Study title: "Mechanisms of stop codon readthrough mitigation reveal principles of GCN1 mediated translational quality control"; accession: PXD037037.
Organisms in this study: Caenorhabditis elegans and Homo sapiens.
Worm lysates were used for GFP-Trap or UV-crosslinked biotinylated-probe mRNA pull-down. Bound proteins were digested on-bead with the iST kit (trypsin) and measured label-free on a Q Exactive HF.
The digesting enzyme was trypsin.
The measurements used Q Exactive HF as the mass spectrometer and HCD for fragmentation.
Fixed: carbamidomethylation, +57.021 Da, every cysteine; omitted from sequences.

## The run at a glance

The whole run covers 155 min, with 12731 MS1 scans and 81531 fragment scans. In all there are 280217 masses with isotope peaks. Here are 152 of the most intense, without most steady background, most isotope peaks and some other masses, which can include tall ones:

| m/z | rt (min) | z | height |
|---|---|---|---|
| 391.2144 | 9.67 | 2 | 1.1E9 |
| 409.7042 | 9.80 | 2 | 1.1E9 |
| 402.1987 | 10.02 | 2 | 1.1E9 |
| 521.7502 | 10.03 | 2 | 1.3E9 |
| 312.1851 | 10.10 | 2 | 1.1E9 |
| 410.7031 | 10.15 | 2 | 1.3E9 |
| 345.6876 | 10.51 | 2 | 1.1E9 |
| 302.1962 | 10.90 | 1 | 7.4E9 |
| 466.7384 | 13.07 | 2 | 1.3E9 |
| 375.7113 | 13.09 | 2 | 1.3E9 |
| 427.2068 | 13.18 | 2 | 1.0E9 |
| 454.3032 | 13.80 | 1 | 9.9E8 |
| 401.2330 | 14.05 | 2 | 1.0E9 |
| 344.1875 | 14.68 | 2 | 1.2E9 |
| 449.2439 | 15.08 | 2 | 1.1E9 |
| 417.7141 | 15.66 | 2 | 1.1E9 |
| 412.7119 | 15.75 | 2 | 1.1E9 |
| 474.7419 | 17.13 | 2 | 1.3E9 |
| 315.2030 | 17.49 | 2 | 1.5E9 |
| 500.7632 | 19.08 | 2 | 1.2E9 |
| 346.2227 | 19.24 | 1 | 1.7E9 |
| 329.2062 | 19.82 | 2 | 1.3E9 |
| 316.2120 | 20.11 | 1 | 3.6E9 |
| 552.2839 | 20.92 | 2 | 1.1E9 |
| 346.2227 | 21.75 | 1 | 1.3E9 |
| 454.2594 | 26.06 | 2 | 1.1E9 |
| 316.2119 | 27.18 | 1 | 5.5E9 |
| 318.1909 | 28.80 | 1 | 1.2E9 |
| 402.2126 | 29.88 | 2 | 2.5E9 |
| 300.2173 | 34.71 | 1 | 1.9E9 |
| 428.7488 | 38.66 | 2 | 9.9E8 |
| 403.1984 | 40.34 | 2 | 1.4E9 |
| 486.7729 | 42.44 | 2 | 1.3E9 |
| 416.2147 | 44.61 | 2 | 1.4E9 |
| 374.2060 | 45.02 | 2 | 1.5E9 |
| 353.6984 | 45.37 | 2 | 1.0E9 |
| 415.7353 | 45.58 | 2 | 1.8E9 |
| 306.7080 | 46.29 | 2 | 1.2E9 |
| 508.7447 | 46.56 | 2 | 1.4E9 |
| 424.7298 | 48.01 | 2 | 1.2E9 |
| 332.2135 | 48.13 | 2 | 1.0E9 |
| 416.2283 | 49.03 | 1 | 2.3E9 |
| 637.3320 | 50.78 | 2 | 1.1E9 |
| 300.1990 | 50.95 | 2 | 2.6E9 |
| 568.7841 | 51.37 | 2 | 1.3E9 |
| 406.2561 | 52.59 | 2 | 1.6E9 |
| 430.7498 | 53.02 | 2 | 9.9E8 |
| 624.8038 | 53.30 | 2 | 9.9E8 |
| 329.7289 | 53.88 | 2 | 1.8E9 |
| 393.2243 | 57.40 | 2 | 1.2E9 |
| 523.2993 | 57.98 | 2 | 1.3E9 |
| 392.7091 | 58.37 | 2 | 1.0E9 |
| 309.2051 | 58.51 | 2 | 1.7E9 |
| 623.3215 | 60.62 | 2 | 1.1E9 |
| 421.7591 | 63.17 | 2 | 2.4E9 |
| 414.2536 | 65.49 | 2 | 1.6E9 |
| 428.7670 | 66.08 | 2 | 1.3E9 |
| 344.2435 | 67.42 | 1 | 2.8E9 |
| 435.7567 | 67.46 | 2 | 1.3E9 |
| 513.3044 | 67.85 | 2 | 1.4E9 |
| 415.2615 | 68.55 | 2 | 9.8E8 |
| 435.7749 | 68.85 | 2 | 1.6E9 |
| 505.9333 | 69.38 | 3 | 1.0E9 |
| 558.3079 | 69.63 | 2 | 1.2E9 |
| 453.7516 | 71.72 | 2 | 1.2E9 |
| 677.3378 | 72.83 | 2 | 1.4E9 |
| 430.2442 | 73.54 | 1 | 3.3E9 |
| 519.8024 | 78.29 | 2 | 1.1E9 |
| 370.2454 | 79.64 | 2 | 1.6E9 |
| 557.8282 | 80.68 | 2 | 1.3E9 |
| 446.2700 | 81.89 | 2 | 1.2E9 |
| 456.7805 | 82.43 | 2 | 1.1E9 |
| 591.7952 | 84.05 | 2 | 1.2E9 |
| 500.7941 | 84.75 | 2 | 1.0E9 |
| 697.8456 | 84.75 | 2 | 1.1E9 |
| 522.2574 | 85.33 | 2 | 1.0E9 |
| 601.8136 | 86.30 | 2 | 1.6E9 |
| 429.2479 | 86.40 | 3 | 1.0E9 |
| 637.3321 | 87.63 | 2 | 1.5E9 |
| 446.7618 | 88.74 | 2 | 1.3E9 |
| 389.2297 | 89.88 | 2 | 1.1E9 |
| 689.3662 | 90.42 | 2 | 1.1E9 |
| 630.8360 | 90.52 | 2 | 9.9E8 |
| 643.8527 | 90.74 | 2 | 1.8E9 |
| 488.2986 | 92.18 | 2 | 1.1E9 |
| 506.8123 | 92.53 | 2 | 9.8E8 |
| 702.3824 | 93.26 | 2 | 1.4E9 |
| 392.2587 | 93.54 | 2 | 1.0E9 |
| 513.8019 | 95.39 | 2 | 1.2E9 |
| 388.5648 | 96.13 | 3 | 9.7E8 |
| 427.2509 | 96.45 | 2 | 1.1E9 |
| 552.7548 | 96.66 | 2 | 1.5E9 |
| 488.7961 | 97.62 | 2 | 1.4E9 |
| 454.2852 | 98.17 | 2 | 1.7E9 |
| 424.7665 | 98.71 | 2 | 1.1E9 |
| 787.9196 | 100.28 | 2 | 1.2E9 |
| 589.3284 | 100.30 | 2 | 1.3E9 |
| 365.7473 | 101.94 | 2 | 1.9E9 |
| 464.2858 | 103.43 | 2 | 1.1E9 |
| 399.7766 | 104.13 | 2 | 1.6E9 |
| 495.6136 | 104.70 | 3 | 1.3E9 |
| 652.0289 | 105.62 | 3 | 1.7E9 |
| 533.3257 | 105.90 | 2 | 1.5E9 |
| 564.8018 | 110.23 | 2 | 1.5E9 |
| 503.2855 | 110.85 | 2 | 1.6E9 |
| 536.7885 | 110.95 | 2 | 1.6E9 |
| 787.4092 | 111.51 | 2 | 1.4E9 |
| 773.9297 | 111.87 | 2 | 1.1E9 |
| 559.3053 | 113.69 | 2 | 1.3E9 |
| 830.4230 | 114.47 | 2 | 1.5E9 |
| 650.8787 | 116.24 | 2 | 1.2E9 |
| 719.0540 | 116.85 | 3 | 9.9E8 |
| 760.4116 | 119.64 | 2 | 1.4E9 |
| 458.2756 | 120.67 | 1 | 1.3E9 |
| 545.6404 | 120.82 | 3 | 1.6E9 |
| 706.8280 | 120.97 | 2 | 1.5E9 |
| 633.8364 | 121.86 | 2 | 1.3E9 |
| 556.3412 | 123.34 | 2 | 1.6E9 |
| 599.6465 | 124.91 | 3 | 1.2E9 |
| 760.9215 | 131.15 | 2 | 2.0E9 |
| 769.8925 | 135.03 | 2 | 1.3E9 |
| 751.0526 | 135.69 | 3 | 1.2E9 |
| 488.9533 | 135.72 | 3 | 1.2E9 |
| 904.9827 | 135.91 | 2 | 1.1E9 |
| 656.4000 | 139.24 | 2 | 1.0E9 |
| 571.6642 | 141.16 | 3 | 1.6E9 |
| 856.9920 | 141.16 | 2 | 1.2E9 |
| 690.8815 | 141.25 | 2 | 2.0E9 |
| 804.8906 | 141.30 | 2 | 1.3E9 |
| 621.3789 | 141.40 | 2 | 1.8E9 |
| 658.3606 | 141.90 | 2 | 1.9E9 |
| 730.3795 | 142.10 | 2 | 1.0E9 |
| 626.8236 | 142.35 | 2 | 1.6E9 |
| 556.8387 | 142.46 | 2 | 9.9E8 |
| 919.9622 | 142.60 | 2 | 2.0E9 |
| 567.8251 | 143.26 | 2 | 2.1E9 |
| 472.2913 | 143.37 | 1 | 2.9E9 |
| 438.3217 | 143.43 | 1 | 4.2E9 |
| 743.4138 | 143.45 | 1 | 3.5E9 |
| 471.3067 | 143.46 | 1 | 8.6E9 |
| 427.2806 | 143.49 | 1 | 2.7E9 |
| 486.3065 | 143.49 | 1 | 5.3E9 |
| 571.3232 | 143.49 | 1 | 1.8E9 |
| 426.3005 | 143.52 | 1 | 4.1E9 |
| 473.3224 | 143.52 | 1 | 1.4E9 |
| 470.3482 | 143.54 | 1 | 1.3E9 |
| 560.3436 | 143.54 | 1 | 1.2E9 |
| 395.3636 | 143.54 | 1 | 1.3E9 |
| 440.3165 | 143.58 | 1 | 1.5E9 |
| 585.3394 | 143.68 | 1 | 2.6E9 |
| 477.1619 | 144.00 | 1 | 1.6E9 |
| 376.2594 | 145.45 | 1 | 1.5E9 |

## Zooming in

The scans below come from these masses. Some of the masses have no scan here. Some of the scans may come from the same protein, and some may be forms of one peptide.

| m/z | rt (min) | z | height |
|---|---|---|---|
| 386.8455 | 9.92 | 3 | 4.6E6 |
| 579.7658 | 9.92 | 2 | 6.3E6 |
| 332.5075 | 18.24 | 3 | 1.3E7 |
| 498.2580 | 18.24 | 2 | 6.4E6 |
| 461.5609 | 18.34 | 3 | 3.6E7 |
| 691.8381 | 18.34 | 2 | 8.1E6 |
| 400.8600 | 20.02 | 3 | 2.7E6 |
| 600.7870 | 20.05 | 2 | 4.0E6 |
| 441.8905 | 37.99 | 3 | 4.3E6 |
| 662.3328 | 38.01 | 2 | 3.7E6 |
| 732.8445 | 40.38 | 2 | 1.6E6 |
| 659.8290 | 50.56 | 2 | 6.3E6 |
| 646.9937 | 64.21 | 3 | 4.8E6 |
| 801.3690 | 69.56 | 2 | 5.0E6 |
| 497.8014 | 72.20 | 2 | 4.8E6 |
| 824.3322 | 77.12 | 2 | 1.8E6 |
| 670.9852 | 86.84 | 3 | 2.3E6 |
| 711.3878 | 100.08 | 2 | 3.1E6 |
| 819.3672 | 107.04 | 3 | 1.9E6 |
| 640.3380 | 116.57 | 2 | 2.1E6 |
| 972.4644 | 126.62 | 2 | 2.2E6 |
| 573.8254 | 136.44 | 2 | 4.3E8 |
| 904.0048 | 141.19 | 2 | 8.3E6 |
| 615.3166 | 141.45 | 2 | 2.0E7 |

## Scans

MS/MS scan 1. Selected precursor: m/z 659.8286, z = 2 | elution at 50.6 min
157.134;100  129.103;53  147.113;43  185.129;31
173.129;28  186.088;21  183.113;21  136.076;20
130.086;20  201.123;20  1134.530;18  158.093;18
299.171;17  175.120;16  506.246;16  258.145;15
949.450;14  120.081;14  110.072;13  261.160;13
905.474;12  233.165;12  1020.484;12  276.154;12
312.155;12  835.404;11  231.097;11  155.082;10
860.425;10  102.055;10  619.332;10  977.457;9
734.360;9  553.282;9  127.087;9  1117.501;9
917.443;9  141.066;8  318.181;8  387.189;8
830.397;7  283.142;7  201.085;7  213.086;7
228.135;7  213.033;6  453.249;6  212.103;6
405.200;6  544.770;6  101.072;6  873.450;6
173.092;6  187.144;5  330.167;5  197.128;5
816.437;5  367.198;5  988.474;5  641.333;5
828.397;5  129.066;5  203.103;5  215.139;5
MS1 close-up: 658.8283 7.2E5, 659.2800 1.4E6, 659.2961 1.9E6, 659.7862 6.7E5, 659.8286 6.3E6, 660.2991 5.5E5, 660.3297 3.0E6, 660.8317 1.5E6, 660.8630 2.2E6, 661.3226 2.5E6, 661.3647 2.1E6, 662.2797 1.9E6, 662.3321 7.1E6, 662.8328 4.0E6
Putative IDs:
1) AINANTDLTEEK: 99%
Assigned peaks:
* 102.055 = Imm-E
* 129.103 = y1-H2O+
* 130.086 = y1-NH3+
* 147.113 = y1+
* 157.134 = a2+
* 158.093 = int NA-CO
* 185.129 = b2+
* 186.088 = int NA
* 187.144 = int LT-CO
* 197.128 = int LT-H2O
* 203.103 = int TE-CO
* 213.086 = int TE-H2O
* 215.139 = int LT
* 228.135 = int IN
* 231.097 = int TE
* 258.145 = y2-H2O+
* 276.154 = y2+
* 299.171 = b3+
* 312.155 = int TDL-H2O
* 330.167 = int TDL
* 387.189 = y3-H2O+
* 405.200 = y3+
* 506.246 = y4+
* 619.332 = y5+
* 734.360 = y6+
* 835.404 = y7+
* 949.450 = y8+
* 1020.484 = y9+
* 1117.501 = y10-NH3+
* 1134.530 = y10+

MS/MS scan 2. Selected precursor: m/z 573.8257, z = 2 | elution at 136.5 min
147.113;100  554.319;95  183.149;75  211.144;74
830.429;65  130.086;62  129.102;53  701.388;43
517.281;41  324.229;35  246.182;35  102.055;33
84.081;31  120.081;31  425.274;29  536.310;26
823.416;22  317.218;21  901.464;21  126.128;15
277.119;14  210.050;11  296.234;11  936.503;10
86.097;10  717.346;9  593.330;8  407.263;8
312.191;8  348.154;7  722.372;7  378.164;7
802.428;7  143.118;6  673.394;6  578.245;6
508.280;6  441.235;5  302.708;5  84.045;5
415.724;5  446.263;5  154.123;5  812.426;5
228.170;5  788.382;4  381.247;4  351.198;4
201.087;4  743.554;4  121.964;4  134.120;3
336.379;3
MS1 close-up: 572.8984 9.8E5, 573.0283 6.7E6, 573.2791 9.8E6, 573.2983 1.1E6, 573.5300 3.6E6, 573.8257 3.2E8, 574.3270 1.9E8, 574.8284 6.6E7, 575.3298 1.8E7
Putative IDs:
1) HFRLFP[+15.9949]SVK: 70%
Assigned peaks:
* 84.081 = Imm-K-NH3
* 86.097 = Imm-L/I
* 120.081 = Imm-F
* 129.102 = y1-H2O+
* 130.086 = y1-NH3+
* 147.113 = y1+
* 228.170 = y2-H2O+
* 246.182 = y2+
* 348.154 = int FP[+15.9949]S
* 351.198 = b5++
* 441.235 = b3+
* 446.263 = y4+
* 536.310 = b4-H2O+
* 554.319 = b4+
* 593.330 = y5+
* 673.394 = a5+
* 701.388 = b5+
* 901.464 = b7+

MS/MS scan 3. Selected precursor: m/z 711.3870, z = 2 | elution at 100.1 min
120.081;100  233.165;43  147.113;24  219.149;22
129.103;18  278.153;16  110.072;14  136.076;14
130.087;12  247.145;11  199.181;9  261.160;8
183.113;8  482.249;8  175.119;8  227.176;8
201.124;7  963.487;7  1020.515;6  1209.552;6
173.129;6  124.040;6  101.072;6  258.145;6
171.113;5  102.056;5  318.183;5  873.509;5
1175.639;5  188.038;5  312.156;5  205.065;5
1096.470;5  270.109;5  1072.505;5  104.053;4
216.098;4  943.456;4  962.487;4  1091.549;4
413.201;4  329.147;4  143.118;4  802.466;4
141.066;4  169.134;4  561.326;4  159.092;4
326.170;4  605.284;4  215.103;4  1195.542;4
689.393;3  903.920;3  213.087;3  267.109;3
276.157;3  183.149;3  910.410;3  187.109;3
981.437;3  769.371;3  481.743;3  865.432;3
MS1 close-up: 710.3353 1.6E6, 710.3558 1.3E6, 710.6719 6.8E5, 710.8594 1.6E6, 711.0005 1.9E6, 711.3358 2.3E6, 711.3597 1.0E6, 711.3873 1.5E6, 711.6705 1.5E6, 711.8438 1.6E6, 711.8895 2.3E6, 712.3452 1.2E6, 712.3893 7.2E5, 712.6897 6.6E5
Putative IDs:
1) VFSSQAIQTAIEK: 99%
Assigned peaks:
* 101.072 = Imm-Q
* 102.056 = Imm-E
* 120.081 = Imm-F
* 129.103 = y1-H2O+
* 130.087 = y1-NH3+
* 147.113 = y1+
* 219.149 = a2+
* 247.145 = b2+
* 258.145 = y2-H2O+
* 276.157 = y2+
* 561.326 = y5+
* 689.393 = y6+
* 802.466 = y7+
* 873.509 = y8+
* 962.487 = b9+
* 1175.639 = y11+

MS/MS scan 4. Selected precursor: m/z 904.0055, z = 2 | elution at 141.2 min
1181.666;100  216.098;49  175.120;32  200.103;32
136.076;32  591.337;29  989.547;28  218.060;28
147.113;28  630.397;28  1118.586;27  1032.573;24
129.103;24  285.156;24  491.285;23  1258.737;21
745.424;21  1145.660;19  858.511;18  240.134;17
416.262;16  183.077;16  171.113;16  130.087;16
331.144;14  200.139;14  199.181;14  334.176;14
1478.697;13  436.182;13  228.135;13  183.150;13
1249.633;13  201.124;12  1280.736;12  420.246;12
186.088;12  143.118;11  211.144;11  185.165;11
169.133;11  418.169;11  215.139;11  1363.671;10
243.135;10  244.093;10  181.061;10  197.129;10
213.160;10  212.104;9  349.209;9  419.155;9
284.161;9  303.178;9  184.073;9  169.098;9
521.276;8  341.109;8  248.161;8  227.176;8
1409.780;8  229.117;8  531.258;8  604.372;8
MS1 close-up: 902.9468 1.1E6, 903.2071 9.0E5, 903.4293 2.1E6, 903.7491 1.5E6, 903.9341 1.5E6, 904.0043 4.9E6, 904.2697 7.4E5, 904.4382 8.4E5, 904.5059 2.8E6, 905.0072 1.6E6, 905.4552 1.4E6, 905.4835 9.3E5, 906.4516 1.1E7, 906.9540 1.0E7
Putative IDs:
1) SQYGILLSNNLIAATTK: 99%
Assigned peaks:
* 129.103 = y1-H2O+
* 130.087 = y1-NH3+
* 136.076 = Imm-Y
* 147.113 = y1+
* 216.098 = b2+
* 248.161 = y2+
* 334.176 = int YGI
* 349.209 = y3+
* 418.169 = b4-H2O+
* 419.155 = b4-NH3+
* 420.246 = y4+
* 436.182 = b4+
* 491.285 = y5+
* 531.258 = b5-H2O+
* 604.372 = y6+
* 1032.573 = y10+
* 1145.660 = y11+
* 1258.737 = y12+

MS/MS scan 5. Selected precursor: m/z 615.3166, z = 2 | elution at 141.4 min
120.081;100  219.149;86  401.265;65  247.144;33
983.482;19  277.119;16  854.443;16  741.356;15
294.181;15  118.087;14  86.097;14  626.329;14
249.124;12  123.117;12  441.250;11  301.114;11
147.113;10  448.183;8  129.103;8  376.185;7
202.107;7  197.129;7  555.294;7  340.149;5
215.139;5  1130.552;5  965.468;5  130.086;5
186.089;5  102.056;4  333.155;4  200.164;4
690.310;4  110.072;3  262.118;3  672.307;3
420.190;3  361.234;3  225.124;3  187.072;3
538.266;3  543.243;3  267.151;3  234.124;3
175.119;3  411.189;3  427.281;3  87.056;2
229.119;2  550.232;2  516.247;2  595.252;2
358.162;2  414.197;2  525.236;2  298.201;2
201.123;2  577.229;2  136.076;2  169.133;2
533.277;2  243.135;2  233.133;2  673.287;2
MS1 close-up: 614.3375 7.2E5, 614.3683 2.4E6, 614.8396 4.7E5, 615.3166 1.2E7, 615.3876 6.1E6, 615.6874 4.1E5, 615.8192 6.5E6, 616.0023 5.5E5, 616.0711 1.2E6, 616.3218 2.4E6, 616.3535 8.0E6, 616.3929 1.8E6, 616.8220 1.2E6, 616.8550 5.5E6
Putative IDs:
1) VFEIDANFFK: 99%
Assigned peaks:
* 86.097 = Imm-L/I
* 87.056 = Imm-N
* 102.056 = Imm-E
* 120.081 = Imm-F
* 129.103 = y1-H2O+
* 130.086 = y1-NH3+
* 147.113 = y1+
* 186.089 = int AN
* 187.072 = int DA
* 201.123 = int ID-CO
* 215.139 = int EI-CO
* 219.149 = a2+
* 225.124 = int EI-H2O
* 229.119 = int ID
* 234.124 = int NF-CO
* 243.135 = int EI
* 247.144 = b2+
* 249.124 = int FE-CO
* 262.118 = int NF
* 277.119 = int FE
* 294.181 = y2+
* 301.114 = int DAN
* 333.155 = int ANF
* 340.149 = int EID-H2O
* 358.162 = int EID
* 376.185 = b3+
* 414.197 = int IDAN
* 441.250 = y3+
* 448.183 = int DANF
* 538.266 = y4-NH3+
* 555.294 = y4+
* 626.329 = y5+
* 741.356 = y6+
* 854.443 = y7+
* 965.468 = y8-H2O+
* 983.482 = y8+
* 1130.552 = y9+

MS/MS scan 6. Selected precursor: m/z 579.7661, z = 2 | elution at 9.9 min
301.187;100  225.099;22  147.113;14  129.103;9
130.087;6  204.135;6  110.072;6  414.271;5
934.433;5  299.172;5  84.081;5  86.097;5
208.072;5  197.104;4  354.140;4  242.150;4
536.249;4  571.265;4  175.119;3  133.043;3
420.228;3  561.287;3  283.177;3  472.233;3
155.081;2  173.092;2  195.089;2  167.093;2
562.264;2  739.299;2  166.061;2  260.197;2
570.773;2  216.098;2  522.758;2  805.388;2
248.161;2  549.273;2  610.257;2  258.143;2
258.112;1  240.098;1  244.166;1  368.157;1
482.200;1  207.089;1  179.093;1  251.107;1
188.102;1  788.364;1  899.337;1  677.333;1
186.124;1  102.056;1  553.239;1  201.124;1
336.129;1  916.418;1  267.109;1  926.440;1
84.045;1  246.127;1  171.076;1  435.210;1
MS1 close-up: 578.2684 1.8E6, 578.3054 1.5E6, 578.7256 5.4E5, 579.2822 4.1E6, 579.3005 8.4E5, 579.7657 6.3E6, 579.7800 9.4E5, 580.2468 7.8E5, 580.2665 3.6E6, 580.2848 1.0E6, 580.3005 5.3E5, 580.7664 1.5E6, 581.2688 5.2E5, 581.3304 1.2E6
Putative IDs:
1) SHEQQECIK: 99%
Assigned peaks:
* 84.045 = Imm-E-H2O
* 84.081 = Imm-K-NH3
* 86.097 = Imm-L/I
* 102.056 = Imm-E
* 110.072 = Imm-H
* 129.103 = y1-H2O+
* 130.087 = y1-NH3+
* 133.043 = Imm-C(cam)
* 147.113 = y1+
* 197.104 = a2+
* 207.089 = b2-H2O+
* 225.099 = b2+
* 260.197 = y2+
* 336.129 = b3-H2O+
* 354.140 = b3+
* 420.228 = y3+
* 482.200 = b4+
* 536.249 = y8++
* 549.273 = y4+
* 610.257 = b5+
* 677.333 = y5+
* 739.299 = b6+
* 788.364 = y6-NH3+
* 805.388 = y6+
* 899.337 = b7+
* 916.418 = y7-H2O+
* 934.433 = y7+

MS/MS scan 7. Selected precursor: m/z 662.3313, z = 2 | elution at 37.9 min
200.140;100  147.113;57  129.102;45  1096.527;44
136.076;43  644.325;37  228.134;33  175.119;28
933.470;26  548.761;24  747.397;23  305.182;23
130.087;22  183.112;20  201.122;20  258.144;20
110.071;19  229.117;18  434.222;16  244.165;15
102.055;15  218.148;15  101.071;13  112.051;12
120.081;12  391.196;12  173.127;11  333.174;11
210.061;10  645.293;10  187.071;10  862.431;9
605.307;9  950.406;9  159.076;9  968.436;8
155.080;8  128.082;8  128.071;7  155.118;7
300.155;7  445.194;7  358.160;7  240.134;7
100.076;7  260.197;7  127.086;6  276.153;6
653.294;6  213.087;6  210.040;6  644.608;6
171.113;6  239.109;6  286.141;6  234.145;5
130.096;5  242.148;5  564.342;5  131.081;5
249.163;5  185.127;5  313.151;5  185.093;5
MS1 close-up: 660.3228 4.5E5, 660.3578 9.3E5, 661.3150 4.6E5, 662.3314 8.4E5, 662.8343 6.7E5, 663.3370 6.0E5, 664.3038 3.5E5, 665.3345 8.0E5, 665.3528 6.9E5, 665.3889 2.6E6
Putative IDs:
1) NLYADSREVEK: 99%
Assigned peaks:
* 102.055 = Imm-E
* 129.102 = y1-H2O+
* 130.087 = y1-NH3+
* 136.076 = Imm-Y
* 147.113 = y1+
* 159.076 = int AD-CO
* 187.071 = int AD
* 200.140 = a2+
* 201.122 = int EV-CO
* 228.134 = b2+
* 229.117 = int EV
* 258.144 = y2-H2O+
* 276.153 = y2+
* 358.160 = int EVE
* 391.196 = b3+
* 548.761 = y9++
* 605.307 = y10++
* 747.397 = y6+
* 862.431 = y7+
* 933.470 = y8+
* 1096.527 = y9+

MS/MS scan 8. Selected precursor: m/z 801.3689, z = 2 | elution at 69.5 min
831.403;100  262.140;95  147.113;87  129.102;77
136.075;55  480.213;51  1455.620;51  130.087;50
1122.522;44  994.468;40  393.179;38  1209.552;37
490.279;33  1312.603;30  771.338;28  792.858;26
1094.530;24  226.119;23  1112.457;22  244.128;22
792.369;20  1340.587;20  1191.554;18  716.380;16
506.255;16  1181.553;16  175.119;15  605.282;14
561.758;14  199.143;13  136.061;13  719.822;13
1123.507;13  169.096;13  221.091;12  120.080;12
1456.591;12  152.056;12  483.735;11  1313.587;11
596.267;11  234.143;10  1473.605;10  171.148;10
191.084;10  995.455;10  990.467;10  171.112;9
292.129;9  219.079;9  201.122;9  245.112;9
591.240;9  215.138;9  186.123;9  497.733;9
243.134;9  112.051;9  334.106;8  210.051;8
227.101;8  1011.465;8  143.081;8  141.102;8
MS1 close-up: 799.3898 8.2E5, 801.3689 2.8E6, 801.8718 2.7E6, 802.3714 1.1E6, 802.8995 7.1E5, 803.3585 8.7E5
Putative IDs:
1) YGLRPEDYQSMDK: 99%
Assigned peaks:
* 129.102 = y1-H2O+
* 130.087 = y1-NH3+
* 136.075 = Imm-Y
* 147.113 = y1+
* 171.112 = int GL
* 191.084 = int SM-CO
* 219.079 = int SM
* 221.091 = b2+
* 227.101 = int PE
* 244.128 = y2-H2O+
* 245.112 = y2-NH3+
* 262.140 = y2+
* 292.129 = int YQ
* 334.106 = int SMD
* 393.179 = y3+
* 480.213 = y4+
* 490.279 = b4+
* 497.733 = b8++
* 561.758 = b9++
* 591.240 = y5-NH3+
* 596.267 = b10-H2O++
* 605.282 = b10++
* 716.380 = b6+
* 719.822 = y12++
* 771.338 = y6+
* 792.369 = precursor-H2O++
* 792.858 = precursor-NH3++
* 831.403 = b7+
* 994.468 = b8+
* 1094.530 = a9+
* 1112.457 = y9+
* 1122.522 = b9+
* 1181.553 = a10+
* 1191.554 = b10-H2O+
* 1209.552 = b10+
* 1312.603 = a11+
* 1340.587 = b11+
* 1455.620 = b12+

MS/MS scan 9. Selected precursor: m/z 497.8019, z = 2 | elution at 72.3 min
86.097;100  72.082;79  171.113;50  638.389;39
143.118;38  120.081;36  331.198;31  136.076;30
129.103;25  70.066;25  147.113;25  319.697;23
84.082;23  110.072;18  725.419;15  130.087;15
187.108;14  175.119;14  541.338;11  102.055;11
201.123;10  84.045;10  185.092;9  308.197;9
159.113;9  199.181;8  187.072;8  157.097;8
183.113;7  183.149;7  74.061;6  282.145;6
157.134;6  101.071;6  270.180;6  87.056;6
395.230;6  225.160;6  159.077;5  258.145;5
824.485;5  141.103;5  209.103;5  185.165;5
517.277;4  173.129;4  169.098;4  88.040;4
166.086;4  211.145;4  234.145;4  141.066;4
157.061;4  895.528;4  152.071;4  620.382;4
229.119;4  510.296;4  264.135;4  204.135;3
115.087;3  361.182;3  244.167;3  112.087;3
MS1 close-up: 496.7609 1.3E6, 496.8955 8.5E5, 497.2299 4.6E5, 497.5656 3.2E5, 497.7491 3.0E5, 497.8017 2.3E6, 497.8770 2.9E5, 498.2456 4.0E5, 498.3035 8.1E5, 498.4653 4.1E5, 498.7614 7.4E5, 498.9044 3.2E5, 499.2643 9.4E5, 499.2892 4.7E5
Putative IDs:
1) VAVSPPLPSK: 99%
Assigned peaks:
* 70.066 = Imm-P
* 72.082 = Imm-V
* 84.082 = Imm-K-NH3
* 86.097 = Imm-L/I
* 129.103 = y1-H2O+
* 130.087 = y1-NH3+
* 143.118 = a2+
* 147.113 = y1+
* 157.097 = int SP-CO
* 159.113 = int VS-CO
* 169.098 = int VS-H2O
* 171.113 = b2+
* 183.149 = int PL-CO
* 185.092 = int SP
* 187.108 = int VS
* 211.145 = int PL
* 234.145 = y2+
* 258.145 = int AVS
* 264.135 = int SPP-H2O
* 270.180 = b3+
* 282.145 = int SPP
* 308.197 = int PPL
* 319.697 = y6++
* 331.198 = y3+
* 395.230 = int SPPL
* 541.338 = y5+
* 620.382 = y6-H2O+
* 638.389 = y6+
* 725.419 = y7+
* 824.485 = y8+
* 895.528 = y9+

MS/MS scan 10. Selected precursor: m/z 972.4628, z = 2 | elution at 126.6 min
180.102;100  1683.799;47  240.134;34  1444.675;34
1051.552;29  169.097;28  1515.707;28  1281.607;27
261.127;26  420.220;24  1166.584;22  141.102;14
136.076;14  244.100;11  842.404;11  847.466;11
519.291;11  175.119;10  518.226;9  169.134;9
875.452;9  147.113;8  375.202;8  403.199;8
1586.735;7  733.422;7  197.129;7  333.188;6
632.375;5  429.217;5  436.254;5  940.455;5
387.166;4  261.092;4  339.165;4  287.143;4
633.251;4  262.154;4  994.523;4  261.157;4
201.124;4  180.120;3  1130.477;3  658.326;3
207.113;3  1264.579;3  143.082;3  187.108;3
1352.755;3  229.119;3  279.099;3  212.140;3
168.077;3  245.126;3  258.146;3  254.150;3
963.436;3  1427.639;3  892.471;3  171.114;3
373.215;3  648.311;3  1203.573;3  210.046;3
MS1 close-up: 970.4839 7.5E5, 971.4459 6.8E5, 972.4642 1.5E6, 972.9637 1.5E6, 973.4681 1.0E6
Putative IDs:
1) LM[+15.9949]PAAYDDGFNTLVSASR: 99%
Assigned peaks:
* 136.076 = Imm-Y
* 141.102 = int PA-CO
* 143.082 = int AA
* 169.097 = int PA
* 175.119 = y1+
* 187.108 = int VS
* 197.129 = b2-CH4SO+
* 240.134 = int PAA
* 245.126 = y2-NH3+
* 258.146 = int VSA
* 261.127 = b2+
* 262.154 = y2+
* 279.099 = int YD
* 333.188 = y3+
* 403.199 = y4-NH3+
* 420.220 = y4+
* 429.217 = b4+
* 436.254 = b5-CH4SO+
* 518.226 = int PAAYD
* 519.291 = y5+
* 632.375 = y6+
* 633.251 = int PAAYDD
* 733.422 = y7+
* 842.404 = y16++
* 847.466 = y8+
* 994.523 = y9+
* 1051.552 = y10+
* 1166.584 = y11+
* 1264.579 = y12-NH3+
* 1281.607 = y12+
* 1427.639 = y13-NH3+
* 1444.675 = y13+
* 1515.707 = y14+
* 1586.735 = y15+
* 1683.799 = y16+

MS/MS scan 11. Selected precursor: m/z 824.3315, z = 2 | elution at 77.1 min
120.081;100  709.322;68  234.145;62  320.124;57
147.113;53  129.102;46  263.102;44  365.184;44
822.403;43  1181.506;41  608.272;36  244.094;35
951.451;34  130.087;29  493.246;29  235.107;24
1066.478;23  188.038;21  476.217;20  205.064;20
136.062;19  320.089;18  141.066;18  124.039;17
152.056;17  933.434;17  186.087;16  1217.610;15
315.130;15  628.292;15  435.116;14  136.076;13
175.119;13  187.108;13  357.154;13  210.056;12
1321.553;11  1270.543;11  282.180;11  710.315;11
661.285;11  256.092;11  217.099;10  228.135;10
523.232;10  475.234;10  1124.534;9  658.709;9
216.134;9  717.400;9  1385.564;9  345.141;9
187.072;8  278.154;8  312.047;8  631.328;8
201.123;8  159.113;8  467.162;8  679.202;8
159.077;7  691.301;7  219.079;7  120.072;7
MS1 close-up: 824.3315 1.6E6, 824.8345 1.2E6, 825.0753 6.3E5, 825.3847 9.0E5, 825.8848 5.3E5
Putative IDs:
1) FDGM[+15.9949]DDELTDQMSK: 99%
Assigned peaks:
* 120.081 = Imm-F
* 129.102 = y1-H2O+
* 130.087 = y1-NH3+
* 147.113 = y1+
* 205.064 = int GM[+15.9949]
* 216.134 = y2-H2O+
* 219.079 = int MS
* 234.145 = y2+
* 235.107 = a2+
* 244.094 = int DQ
* 263.102 = b2+
* 320.089 = int DGM[+15.9949]
* 320.124 = b3+
* 345.141 = int TDQ
* 365.184 = y3+
* 435.116 = int DGM[+15.9949]D
* 467.162 = b4+
* 475.234 = y4-H2O+
* 476.217 = y4-NH3+
* 493.246 = y4+
* 608.272 = y5+
* 679.202 = b6-H2O+
* 691.301 = y6-H2O+
* 709.322 = y6+
* 822.403 = y7+
* 933.434 = y8-H2O+
* 951.451 = y8+
* 1066.478 = y9+
* 1181.506 = y10+
* 1321.553 = y12-CH4SO+
* 1385.564 = y12+

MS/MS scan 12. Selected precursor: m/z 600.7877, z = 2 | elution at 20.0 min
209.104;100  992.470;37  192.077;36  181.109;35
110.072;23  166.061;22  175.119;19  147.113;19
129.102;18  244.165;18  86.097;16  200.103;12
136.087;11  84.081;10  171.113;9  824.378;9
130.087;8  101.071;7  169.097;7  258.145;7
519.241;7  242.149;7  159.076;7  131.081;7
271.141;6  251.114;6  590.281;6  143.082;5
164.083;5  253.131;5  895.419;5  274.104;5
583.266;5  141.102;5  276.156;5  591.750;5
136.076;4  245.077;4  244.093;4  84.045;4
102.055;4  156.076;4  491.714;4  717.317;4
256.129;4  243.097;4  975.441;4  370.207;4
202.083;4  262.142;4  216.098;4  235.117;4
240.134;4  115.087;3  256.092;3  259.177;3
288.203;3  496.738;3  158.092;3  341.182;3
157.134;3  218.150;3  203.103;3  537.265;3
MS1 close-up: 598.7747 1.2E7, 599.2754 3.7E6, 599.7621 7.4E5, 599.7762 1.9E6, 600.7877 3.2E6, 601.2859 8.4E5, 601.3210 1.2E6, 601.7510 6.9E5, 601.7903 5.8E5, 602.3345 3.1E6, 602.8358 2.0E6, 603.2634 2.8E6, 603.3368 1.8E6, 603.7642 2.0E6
Putative IDs:
1) AHPASFANEEK: 99%
Assigned peaks:
* 84.045 = Imm-E-H2O
* 84.081 = Imm-K-NH3
* 102.055 = Imm-E
* 110.072 = Imm-H
* 129.102 = y1-H2O+
* 130.087 = y1-NH3+
* 131.081 = int AS-CO
* 141.102 = int PA-CO
* 147.113 = y1+
* 159.076 = int AS
* 169.097 = int PA
* 181.109 = a2+
* 209.104 = b2+
* 216.098 = int NE-CO
* 235.117 = int HP
* 244.093 = int NE
* 256.129 = int PAS
* 258.145 = y2-H2O+
* 276.156 = y2+
* 496.738 = y9++
* 519.241 = y4+
* 590.281 = y5+
* 824.378 = y7+
* 895.419 = y8+
* 975.441 = y9-NH3+
* 992.470 = y9+

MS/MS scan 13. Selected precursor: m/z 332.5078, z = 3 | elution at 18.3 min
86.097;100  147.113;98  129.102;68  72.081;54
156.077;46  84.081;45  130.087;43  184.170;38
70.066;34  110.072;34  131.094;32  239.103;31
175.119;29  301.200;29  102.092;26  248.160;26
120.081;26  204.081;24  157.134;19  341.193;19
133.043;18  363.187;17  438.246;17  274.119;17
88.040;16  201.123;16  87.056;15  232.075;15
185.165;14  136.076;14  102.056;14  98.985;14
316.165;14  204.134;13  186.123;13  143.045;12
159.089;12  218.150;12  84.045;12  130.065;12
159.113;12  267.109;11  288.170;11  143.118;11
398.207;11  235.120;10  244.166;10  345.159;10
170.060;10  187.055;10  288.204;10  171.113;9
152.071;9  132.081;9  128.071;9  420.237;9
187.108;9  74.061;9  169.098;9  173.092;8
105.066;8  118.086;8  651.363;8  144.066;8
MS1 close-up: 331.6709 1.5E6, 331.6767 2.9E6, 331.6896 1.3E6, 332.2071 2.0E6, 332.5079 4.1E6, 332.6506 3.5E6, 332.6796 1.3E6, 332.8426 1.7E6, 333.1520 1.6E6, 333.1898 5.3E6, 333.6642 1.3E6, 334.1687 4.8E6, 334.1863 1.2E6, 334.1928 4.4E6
Putative IDs:
1) CAIVNPHGK: 98%
Assigned peaks:
* 70.066 = Imm-P
* 72.081 = Imm-V
* 74.061 = y1++
* 84.081 = Imm-K-NH3
* 86.097 = Imm-L/I
* 87.056 = Imm-N
* 110.072 = Imm-H
* 129.102 = y1-H2O+
* 130.087 = y1-NH3+
* 133.043 = a1+
* 147.113 = y1+
* 186.123 = y2-H2O+
* 187.108 = y2-NH3+
* 204.081 = a2+
* 204.134 = y2+
* 232.075 = b2+
* 341.193 = y3+
* 345.159 = b3+
* 420.237 = y4-H2O+
* 438.246 = y4+
* 651.363 = y6+

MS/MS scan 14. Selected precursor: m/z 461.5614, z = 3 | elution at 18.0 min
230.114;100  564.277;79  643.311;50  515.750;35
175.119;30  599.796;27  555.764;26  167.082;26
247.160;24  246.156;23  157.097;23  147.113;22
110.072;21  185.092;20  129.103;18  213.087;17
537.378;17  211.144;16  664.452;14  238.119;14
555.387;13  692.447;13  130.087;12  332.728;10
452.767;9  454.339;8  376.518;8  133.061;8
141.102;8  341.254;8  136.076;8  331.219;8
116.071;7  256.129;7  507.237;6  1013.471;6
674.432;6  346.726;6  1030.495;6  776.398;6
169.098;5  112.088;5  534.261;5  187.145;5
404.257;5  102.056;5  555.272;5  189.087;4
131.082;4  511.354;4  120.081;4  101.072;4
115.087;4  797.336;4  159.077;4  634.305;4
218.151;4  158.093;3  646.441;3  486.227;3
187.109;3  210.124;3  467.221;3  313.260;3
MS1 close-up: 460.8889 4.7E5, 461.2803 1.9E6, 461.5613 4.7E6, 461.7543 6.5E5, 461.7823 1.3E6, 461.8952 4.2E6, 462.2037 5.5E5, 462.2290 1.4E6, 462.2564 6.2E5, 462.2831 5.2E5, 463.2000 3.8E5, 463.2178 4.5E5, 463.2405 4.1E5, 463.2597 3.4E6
Putative IDs:
1) PSAPPTNEEERR: 99%
Assigned peaks:
* 102.056 = Imm-E
* 112.088 = Imm-R-NH3
* 131.082 = int SA-CO
* 141.102 = int AP-CO
* 157.097 = a2+
* 158.093 = y1-NH3+
* 159.077 = int SA
* 167.082 = b2-H2O+
* 169.098 = int AP
* 175.119 = y1+
* 185.092 = b2+
* 238.119 = b3-H2O+
* 256.129 = b3+
* 331.219 = y2+
* 376.518 = y9+++
* 467.221 = y7++
* 507.237 = y8-NH3++
* 515.750 = y8++
* 555.272 = y9-H2O++
* 555.764 = y9-NH3++
* 564.277 = y9++
* 599.796 = y10++
* 634.305 = y11-H2O++
* 643.311 = y11++
* 1013.471 = y8-NH3+
* 1030.495 = y8+

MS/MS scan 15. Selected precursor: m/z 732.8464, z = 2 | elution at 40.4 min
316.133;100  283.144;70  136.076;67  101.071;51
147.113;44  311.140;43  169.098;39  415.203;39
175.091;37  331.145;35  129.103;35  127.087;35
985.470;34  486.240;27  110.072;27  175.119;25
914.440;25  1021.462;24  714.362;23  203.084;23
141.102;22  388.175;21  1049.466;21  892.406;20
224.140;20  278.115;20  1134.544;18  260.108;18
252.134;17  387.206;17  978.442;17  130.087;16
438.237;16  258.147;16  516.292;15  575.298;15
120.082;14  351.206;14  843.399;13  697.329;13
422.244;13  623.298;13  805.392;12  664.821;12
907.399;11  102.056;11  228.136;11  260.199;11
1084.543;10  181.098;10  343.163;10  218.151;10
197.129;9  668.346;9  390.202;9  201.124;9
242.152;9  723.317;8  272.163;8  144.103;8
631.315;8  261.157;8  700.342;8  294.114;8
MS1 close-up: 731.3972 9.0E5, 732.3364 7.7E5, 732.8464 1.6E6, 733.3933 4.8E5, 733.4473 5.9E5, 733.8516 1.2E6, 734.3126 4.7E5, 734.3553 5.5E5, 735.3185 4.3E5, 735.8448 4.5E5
Putative IDs:
1) AMQLESTEHYQK: 99%
Assigned peaks:
* 101.071 = Imm-Q
* 102.056 = Imm-E
* 110.072 = Imm-H
* 129.103 = y1-H2O+
* 130.087 = y1-NH3+
* 136.076 = Imm-Y
* 147.113 = y1+
* 175.091 = a2+
* 203.084 = b2+
* 258.147 = y2-NH3+
* 331.145 = b3+
* 438.237 = y3+
* 575.298 = y4+
* 623.298 = y10-NH3++
* 697.329 = y11++
* 805.392 = y6+
* 892.406 = y7+
* 1021.462 = y8+
* 1134.544 = y9+

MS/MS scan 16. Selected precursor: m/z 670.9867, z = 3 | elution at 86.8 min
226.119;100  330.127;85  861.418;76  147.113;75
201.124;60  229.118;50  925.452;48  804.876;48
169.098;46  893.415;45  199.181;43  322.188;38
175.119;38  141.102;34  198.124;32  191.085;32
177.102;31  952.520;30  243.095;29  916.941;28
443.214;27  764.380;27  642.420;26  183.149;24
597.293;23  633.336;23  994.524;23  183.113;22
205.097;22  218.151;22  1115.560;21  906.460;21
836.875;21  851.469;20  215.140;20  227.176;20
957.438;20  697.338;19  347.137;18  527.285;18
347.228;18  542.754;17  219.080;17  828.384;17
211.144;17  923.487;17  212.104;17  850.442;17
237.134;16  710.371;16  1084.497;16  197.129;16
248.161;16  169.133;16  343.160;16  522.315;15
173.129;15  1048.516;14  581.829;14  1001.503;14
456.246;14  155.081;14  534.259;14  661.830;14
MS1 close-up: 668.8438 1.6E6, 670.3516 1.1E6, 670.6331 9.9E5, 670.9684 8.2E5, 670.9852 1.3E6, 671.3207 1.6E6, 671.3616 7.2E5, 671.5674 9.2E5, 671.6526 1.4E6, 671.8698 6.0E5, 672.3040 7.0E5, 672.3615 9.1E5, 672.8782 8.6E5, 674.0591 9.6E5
Putative IDs:
1) PQISSRDDGQVMVM[+15.9949]EFR: 90%
2) PQISSRDDGQVM[+15.9949]VMEFR: 10%
The peaks do not settle the modification site.
Assigned peaks for the first candidate:
* 175.119 = y1+
* 198.124 = a2+
* 226.119 = b2+
* 322.188 = y2+
* 542.754 = b10++
* 633.336 = y5-CH4SO+
* 697.338 = y5+
* 764.380 = y6-CH4SO+
* 804.876 = y14-CH4SO++
* 828.384 = y6+
* 836.875 = y14++
* 861.418 = y15-CH4SO++
* 893.415 = y15++
* 925.452 = y16-CH4SO++
* 957.438 = y16++
* 1084.497 = b10+

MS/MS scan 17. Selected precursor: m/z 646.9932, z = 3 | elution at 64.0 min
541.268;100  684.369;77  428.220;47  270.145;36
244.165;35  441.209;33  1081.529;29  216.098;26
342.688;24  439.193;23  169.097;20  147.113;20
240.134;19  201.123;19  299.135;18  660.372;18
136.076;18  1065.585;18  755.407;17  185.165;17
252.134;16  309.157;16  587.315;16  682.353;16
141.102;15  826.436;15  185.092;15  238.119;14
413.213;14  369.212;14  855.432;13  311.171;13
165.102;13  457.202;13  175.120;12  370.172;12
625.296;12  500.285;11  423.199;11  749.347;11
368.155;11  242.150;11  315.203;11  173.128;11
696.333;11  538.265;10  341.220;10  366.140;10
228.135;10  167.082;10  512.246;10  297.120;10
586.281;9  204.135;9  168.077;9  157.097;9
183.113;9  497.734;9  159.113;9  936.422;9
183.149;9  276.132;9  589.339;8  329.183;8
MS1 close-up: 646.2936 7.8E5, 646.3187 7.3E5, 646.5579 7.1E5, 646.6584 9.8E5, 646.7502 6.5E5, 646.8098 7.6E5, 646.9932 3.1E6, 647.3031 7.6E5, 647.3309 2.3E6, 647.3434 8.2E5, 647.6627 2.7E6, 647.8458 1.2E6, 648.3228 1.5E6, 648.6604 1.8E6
Putative IDs: unknown

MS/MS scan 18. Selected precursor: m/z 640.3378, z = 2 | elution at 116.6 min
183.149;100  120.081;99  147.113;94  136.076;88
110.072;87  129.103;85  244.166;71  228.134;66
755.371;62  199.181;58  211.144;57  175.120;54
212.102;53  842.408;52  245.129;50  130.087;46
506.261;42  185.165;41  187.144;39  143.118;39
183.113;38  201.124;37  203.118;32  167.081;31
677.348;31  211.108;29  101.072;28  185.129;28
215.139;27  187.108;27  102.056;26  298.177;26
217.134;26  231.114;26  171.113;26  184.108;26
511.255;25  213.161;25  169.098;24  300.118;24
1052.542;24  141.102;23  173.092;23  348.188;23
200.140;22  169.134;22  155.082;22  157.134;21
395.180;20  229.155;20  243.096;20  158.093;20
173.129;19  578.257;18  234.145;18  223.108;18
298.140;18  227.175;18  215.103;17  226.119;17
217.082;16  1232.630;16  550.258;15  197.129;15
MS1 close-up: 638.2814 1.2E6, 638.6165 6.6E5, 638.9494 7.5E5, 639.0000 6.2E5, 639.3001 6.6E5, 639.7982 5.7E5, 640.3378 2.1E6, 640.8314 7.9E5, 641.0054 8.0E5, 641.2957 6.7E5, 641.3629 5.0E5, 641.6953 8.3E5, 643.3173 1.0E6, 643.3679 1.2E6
Putative IDs:
1) LNPLSPFYNSK: 99%
Assigned peaks:
* 120.081 = Imm-F
* 129.103 = y1-H2O+
* 130.087 = y1-NH3+
* 136.076 = Imm-Y
* 147.113 = y1+
* 200.140 = a2+
* 211.108 = b2-NH3+
* 228.134 = b2+
* 234.145 = y2+
* 298.177 = int PLS
* 348.188 = y3+
* 511.255 = y4+
* 755.371 = y6+
* 842.408 = y7+
* 1052.542 = y9+

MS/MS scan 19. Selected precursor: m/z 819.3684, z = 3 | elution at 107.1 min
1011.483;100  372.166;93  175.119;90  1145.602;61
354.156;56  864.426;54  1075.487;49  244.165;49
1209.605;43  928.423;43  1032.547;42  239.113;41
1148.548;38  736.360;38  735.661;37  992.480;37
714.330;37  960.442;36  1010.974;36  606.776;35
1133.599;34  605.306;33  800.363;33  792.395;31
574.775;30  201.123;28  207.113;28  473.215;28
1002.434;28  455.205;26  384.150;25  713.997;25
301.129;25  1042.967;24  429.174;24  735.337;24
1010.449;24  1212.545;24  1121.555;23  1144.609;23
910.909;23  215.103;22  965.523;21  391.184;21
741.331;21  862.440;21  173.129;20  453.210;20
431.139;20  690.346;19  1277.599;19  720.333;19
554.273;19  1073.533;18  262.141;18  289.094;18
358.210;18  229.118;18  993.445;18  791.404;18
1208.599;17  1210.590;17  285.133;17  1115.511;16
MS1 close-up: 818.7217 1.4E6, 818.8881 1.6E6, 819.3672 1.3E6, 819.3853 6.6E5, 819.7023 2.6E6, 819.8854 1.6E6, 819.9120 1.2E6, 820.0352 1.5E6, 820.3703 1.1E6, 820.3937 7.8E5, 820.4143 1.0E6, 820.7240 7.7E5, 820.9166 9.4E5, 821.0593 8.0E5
Putative IDs:
1) AYHTVDEADLEHFQSLM[+15.9949]YDR: 99%
Assigned peaks:
* 175.119 = y1+
* 207.113 = a2+
* 354.156 = b3-H2O+
* 372.166 = b3+
* 431.139 = int DEAD
* 453.210 = y3+
* 455.205 = b4-H2O+
* 473.215 = b4+
* 554.273 = b5-H2O+
* 574.775 = y9-CH4SO++
* 606.776 = y9++
* 736.360 = y6-CH4SO+
* 741.331 = y18+++
* 800.363 = y6+
* 864.426 = y7-CH4SO+
* 928.423 = y7+
* 993.445 = b17-H2O++
* 1042.967 = y17++
* 1075.487 = y8+
* 1115.511 = b10+
* 1148.548 = y9-CH4SO+
* 1212.545 = y9+
* 1277.599 = y10-CH4SO+
Probable second peptide in the scan: VDSGFTGLQNVYNPK, 2+, precursor 819.91. Ions: b2+ 215.103, y2+ 244.165, y3+ 358.210, y7+ 862.440, y9+ 1032.547, y10+ 1133.599

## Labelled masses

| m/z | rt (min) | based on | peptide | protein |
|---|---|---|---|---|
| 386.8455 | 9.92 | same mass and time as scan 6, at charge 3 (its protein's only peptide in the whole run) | SHEQQECIK | col-39 (rests on one peptide) |
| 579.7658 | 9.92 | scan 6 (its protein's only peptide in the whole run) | SHEQQECIK | col-39 (rests on one peptide) |
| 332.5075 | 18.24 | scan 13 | CAIVNPHGK | dim-1 |
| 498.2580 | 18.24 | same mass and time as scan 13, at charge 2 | CAIVNPHGK | dim-1 |
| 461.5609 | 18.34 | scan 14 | PSAPPTNEEERR | ndub-8 |
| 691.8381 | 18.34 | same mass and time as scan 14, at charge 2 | PSAPPTNEEERR | ndub-8 |
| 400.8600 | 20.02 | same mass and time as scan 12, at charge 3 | AHPASFANEEK | tag-153 |
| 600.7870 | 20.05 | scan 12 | AHPASFANEEK | tag-153 |
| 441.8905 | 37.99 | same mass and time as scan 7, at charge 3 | NLYADSREVEK | F27D4.4 |
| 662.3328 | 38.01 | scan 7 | NLYADSREVEK | F27D4.4 |
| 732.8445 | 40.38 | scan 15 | AMQLESTEHYQK | emc-2 |
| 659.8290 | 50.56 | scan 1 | AINANTDLTEEK | tag-153 |
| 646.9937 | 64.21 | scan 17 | unlabelled | - |
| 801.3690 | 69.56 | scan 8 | YGLRPEDYQSMDK | ndub-8 |
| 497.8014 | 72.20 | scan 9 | VAVSPPLPSK | Uncharacterized protein (F5GUH2) |
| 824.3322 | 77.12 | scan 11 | FDGM[+15.9949]DDELTDQMSK | F27D4.4 |
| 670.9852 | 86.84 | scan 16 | PQISSRDDGQVMVM[+15.9949]EFR (site uncertain) | dim-1 |
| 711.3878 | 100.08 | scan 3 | VFSSQAIQTAIEK | D-lactate dehydrogenase (cytochrome) (Q8I4K2) |
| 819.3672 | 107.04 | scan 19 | AYHTVDEADLEHFQSLM[+15.9949]YDR | Glucosidase 2 subunit beta (G5EC87) |
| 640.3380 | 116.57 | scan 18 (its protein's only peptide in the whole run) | LNPLSPFYNSK | spon-1 (rests on one peptide) |
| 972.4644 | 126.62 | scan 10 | LM[+15.9949]PAAYDDGFNTLVSASR | skpo-1 |
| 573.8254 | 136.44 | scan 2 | HFRLFP[+15.9949]SVK (uncertain) | Gamma-glutamyltranspeptidase 1 (B5BM47), if the peptide is right |
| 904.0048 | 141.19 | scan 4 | SQYGILLSNNLIAATTK | emc-2 |
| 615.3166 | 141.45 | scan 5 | VFEIDANFFK | F27D4.4 |

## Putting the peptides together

- Scans 1 and 12: 2 peptides of NOT2/NOT3/NOT5 C-terminal domain-containing protein (tag-153, H2L031). These scans cover residues 195-205 and 389-400 of its 733 residues.
- Scans 4 and 15: 2 peptides of ER membrane protein complex subunit 2 (emc-2, O76630). These scans cover residues 93-104 and 227-243 of its 294 residues.
- Scans 5, 7 and 11: 3 peptides of Zinc finger CCCH domain-containing protein 15 homolog (F27D4.4, Q93618). These scans cover residues 126-136 and 315-338 of its 374 residues.
- Scans 8 and 14: 2 peptides of NADH dehydrogenase [ubiquinone] 1 beta subcomplex subunit 8, mitochondrial (ndub-8, Q9XWJ5). These scans cover residues 56-67 and 73-85 of its 215 residues.
- Scans 13 and 16: 2 peptides of Disorganized muscle protein 1 (dim-1, Q18066). These scans cover residues 399-407 and 428-444 of its 640 residues.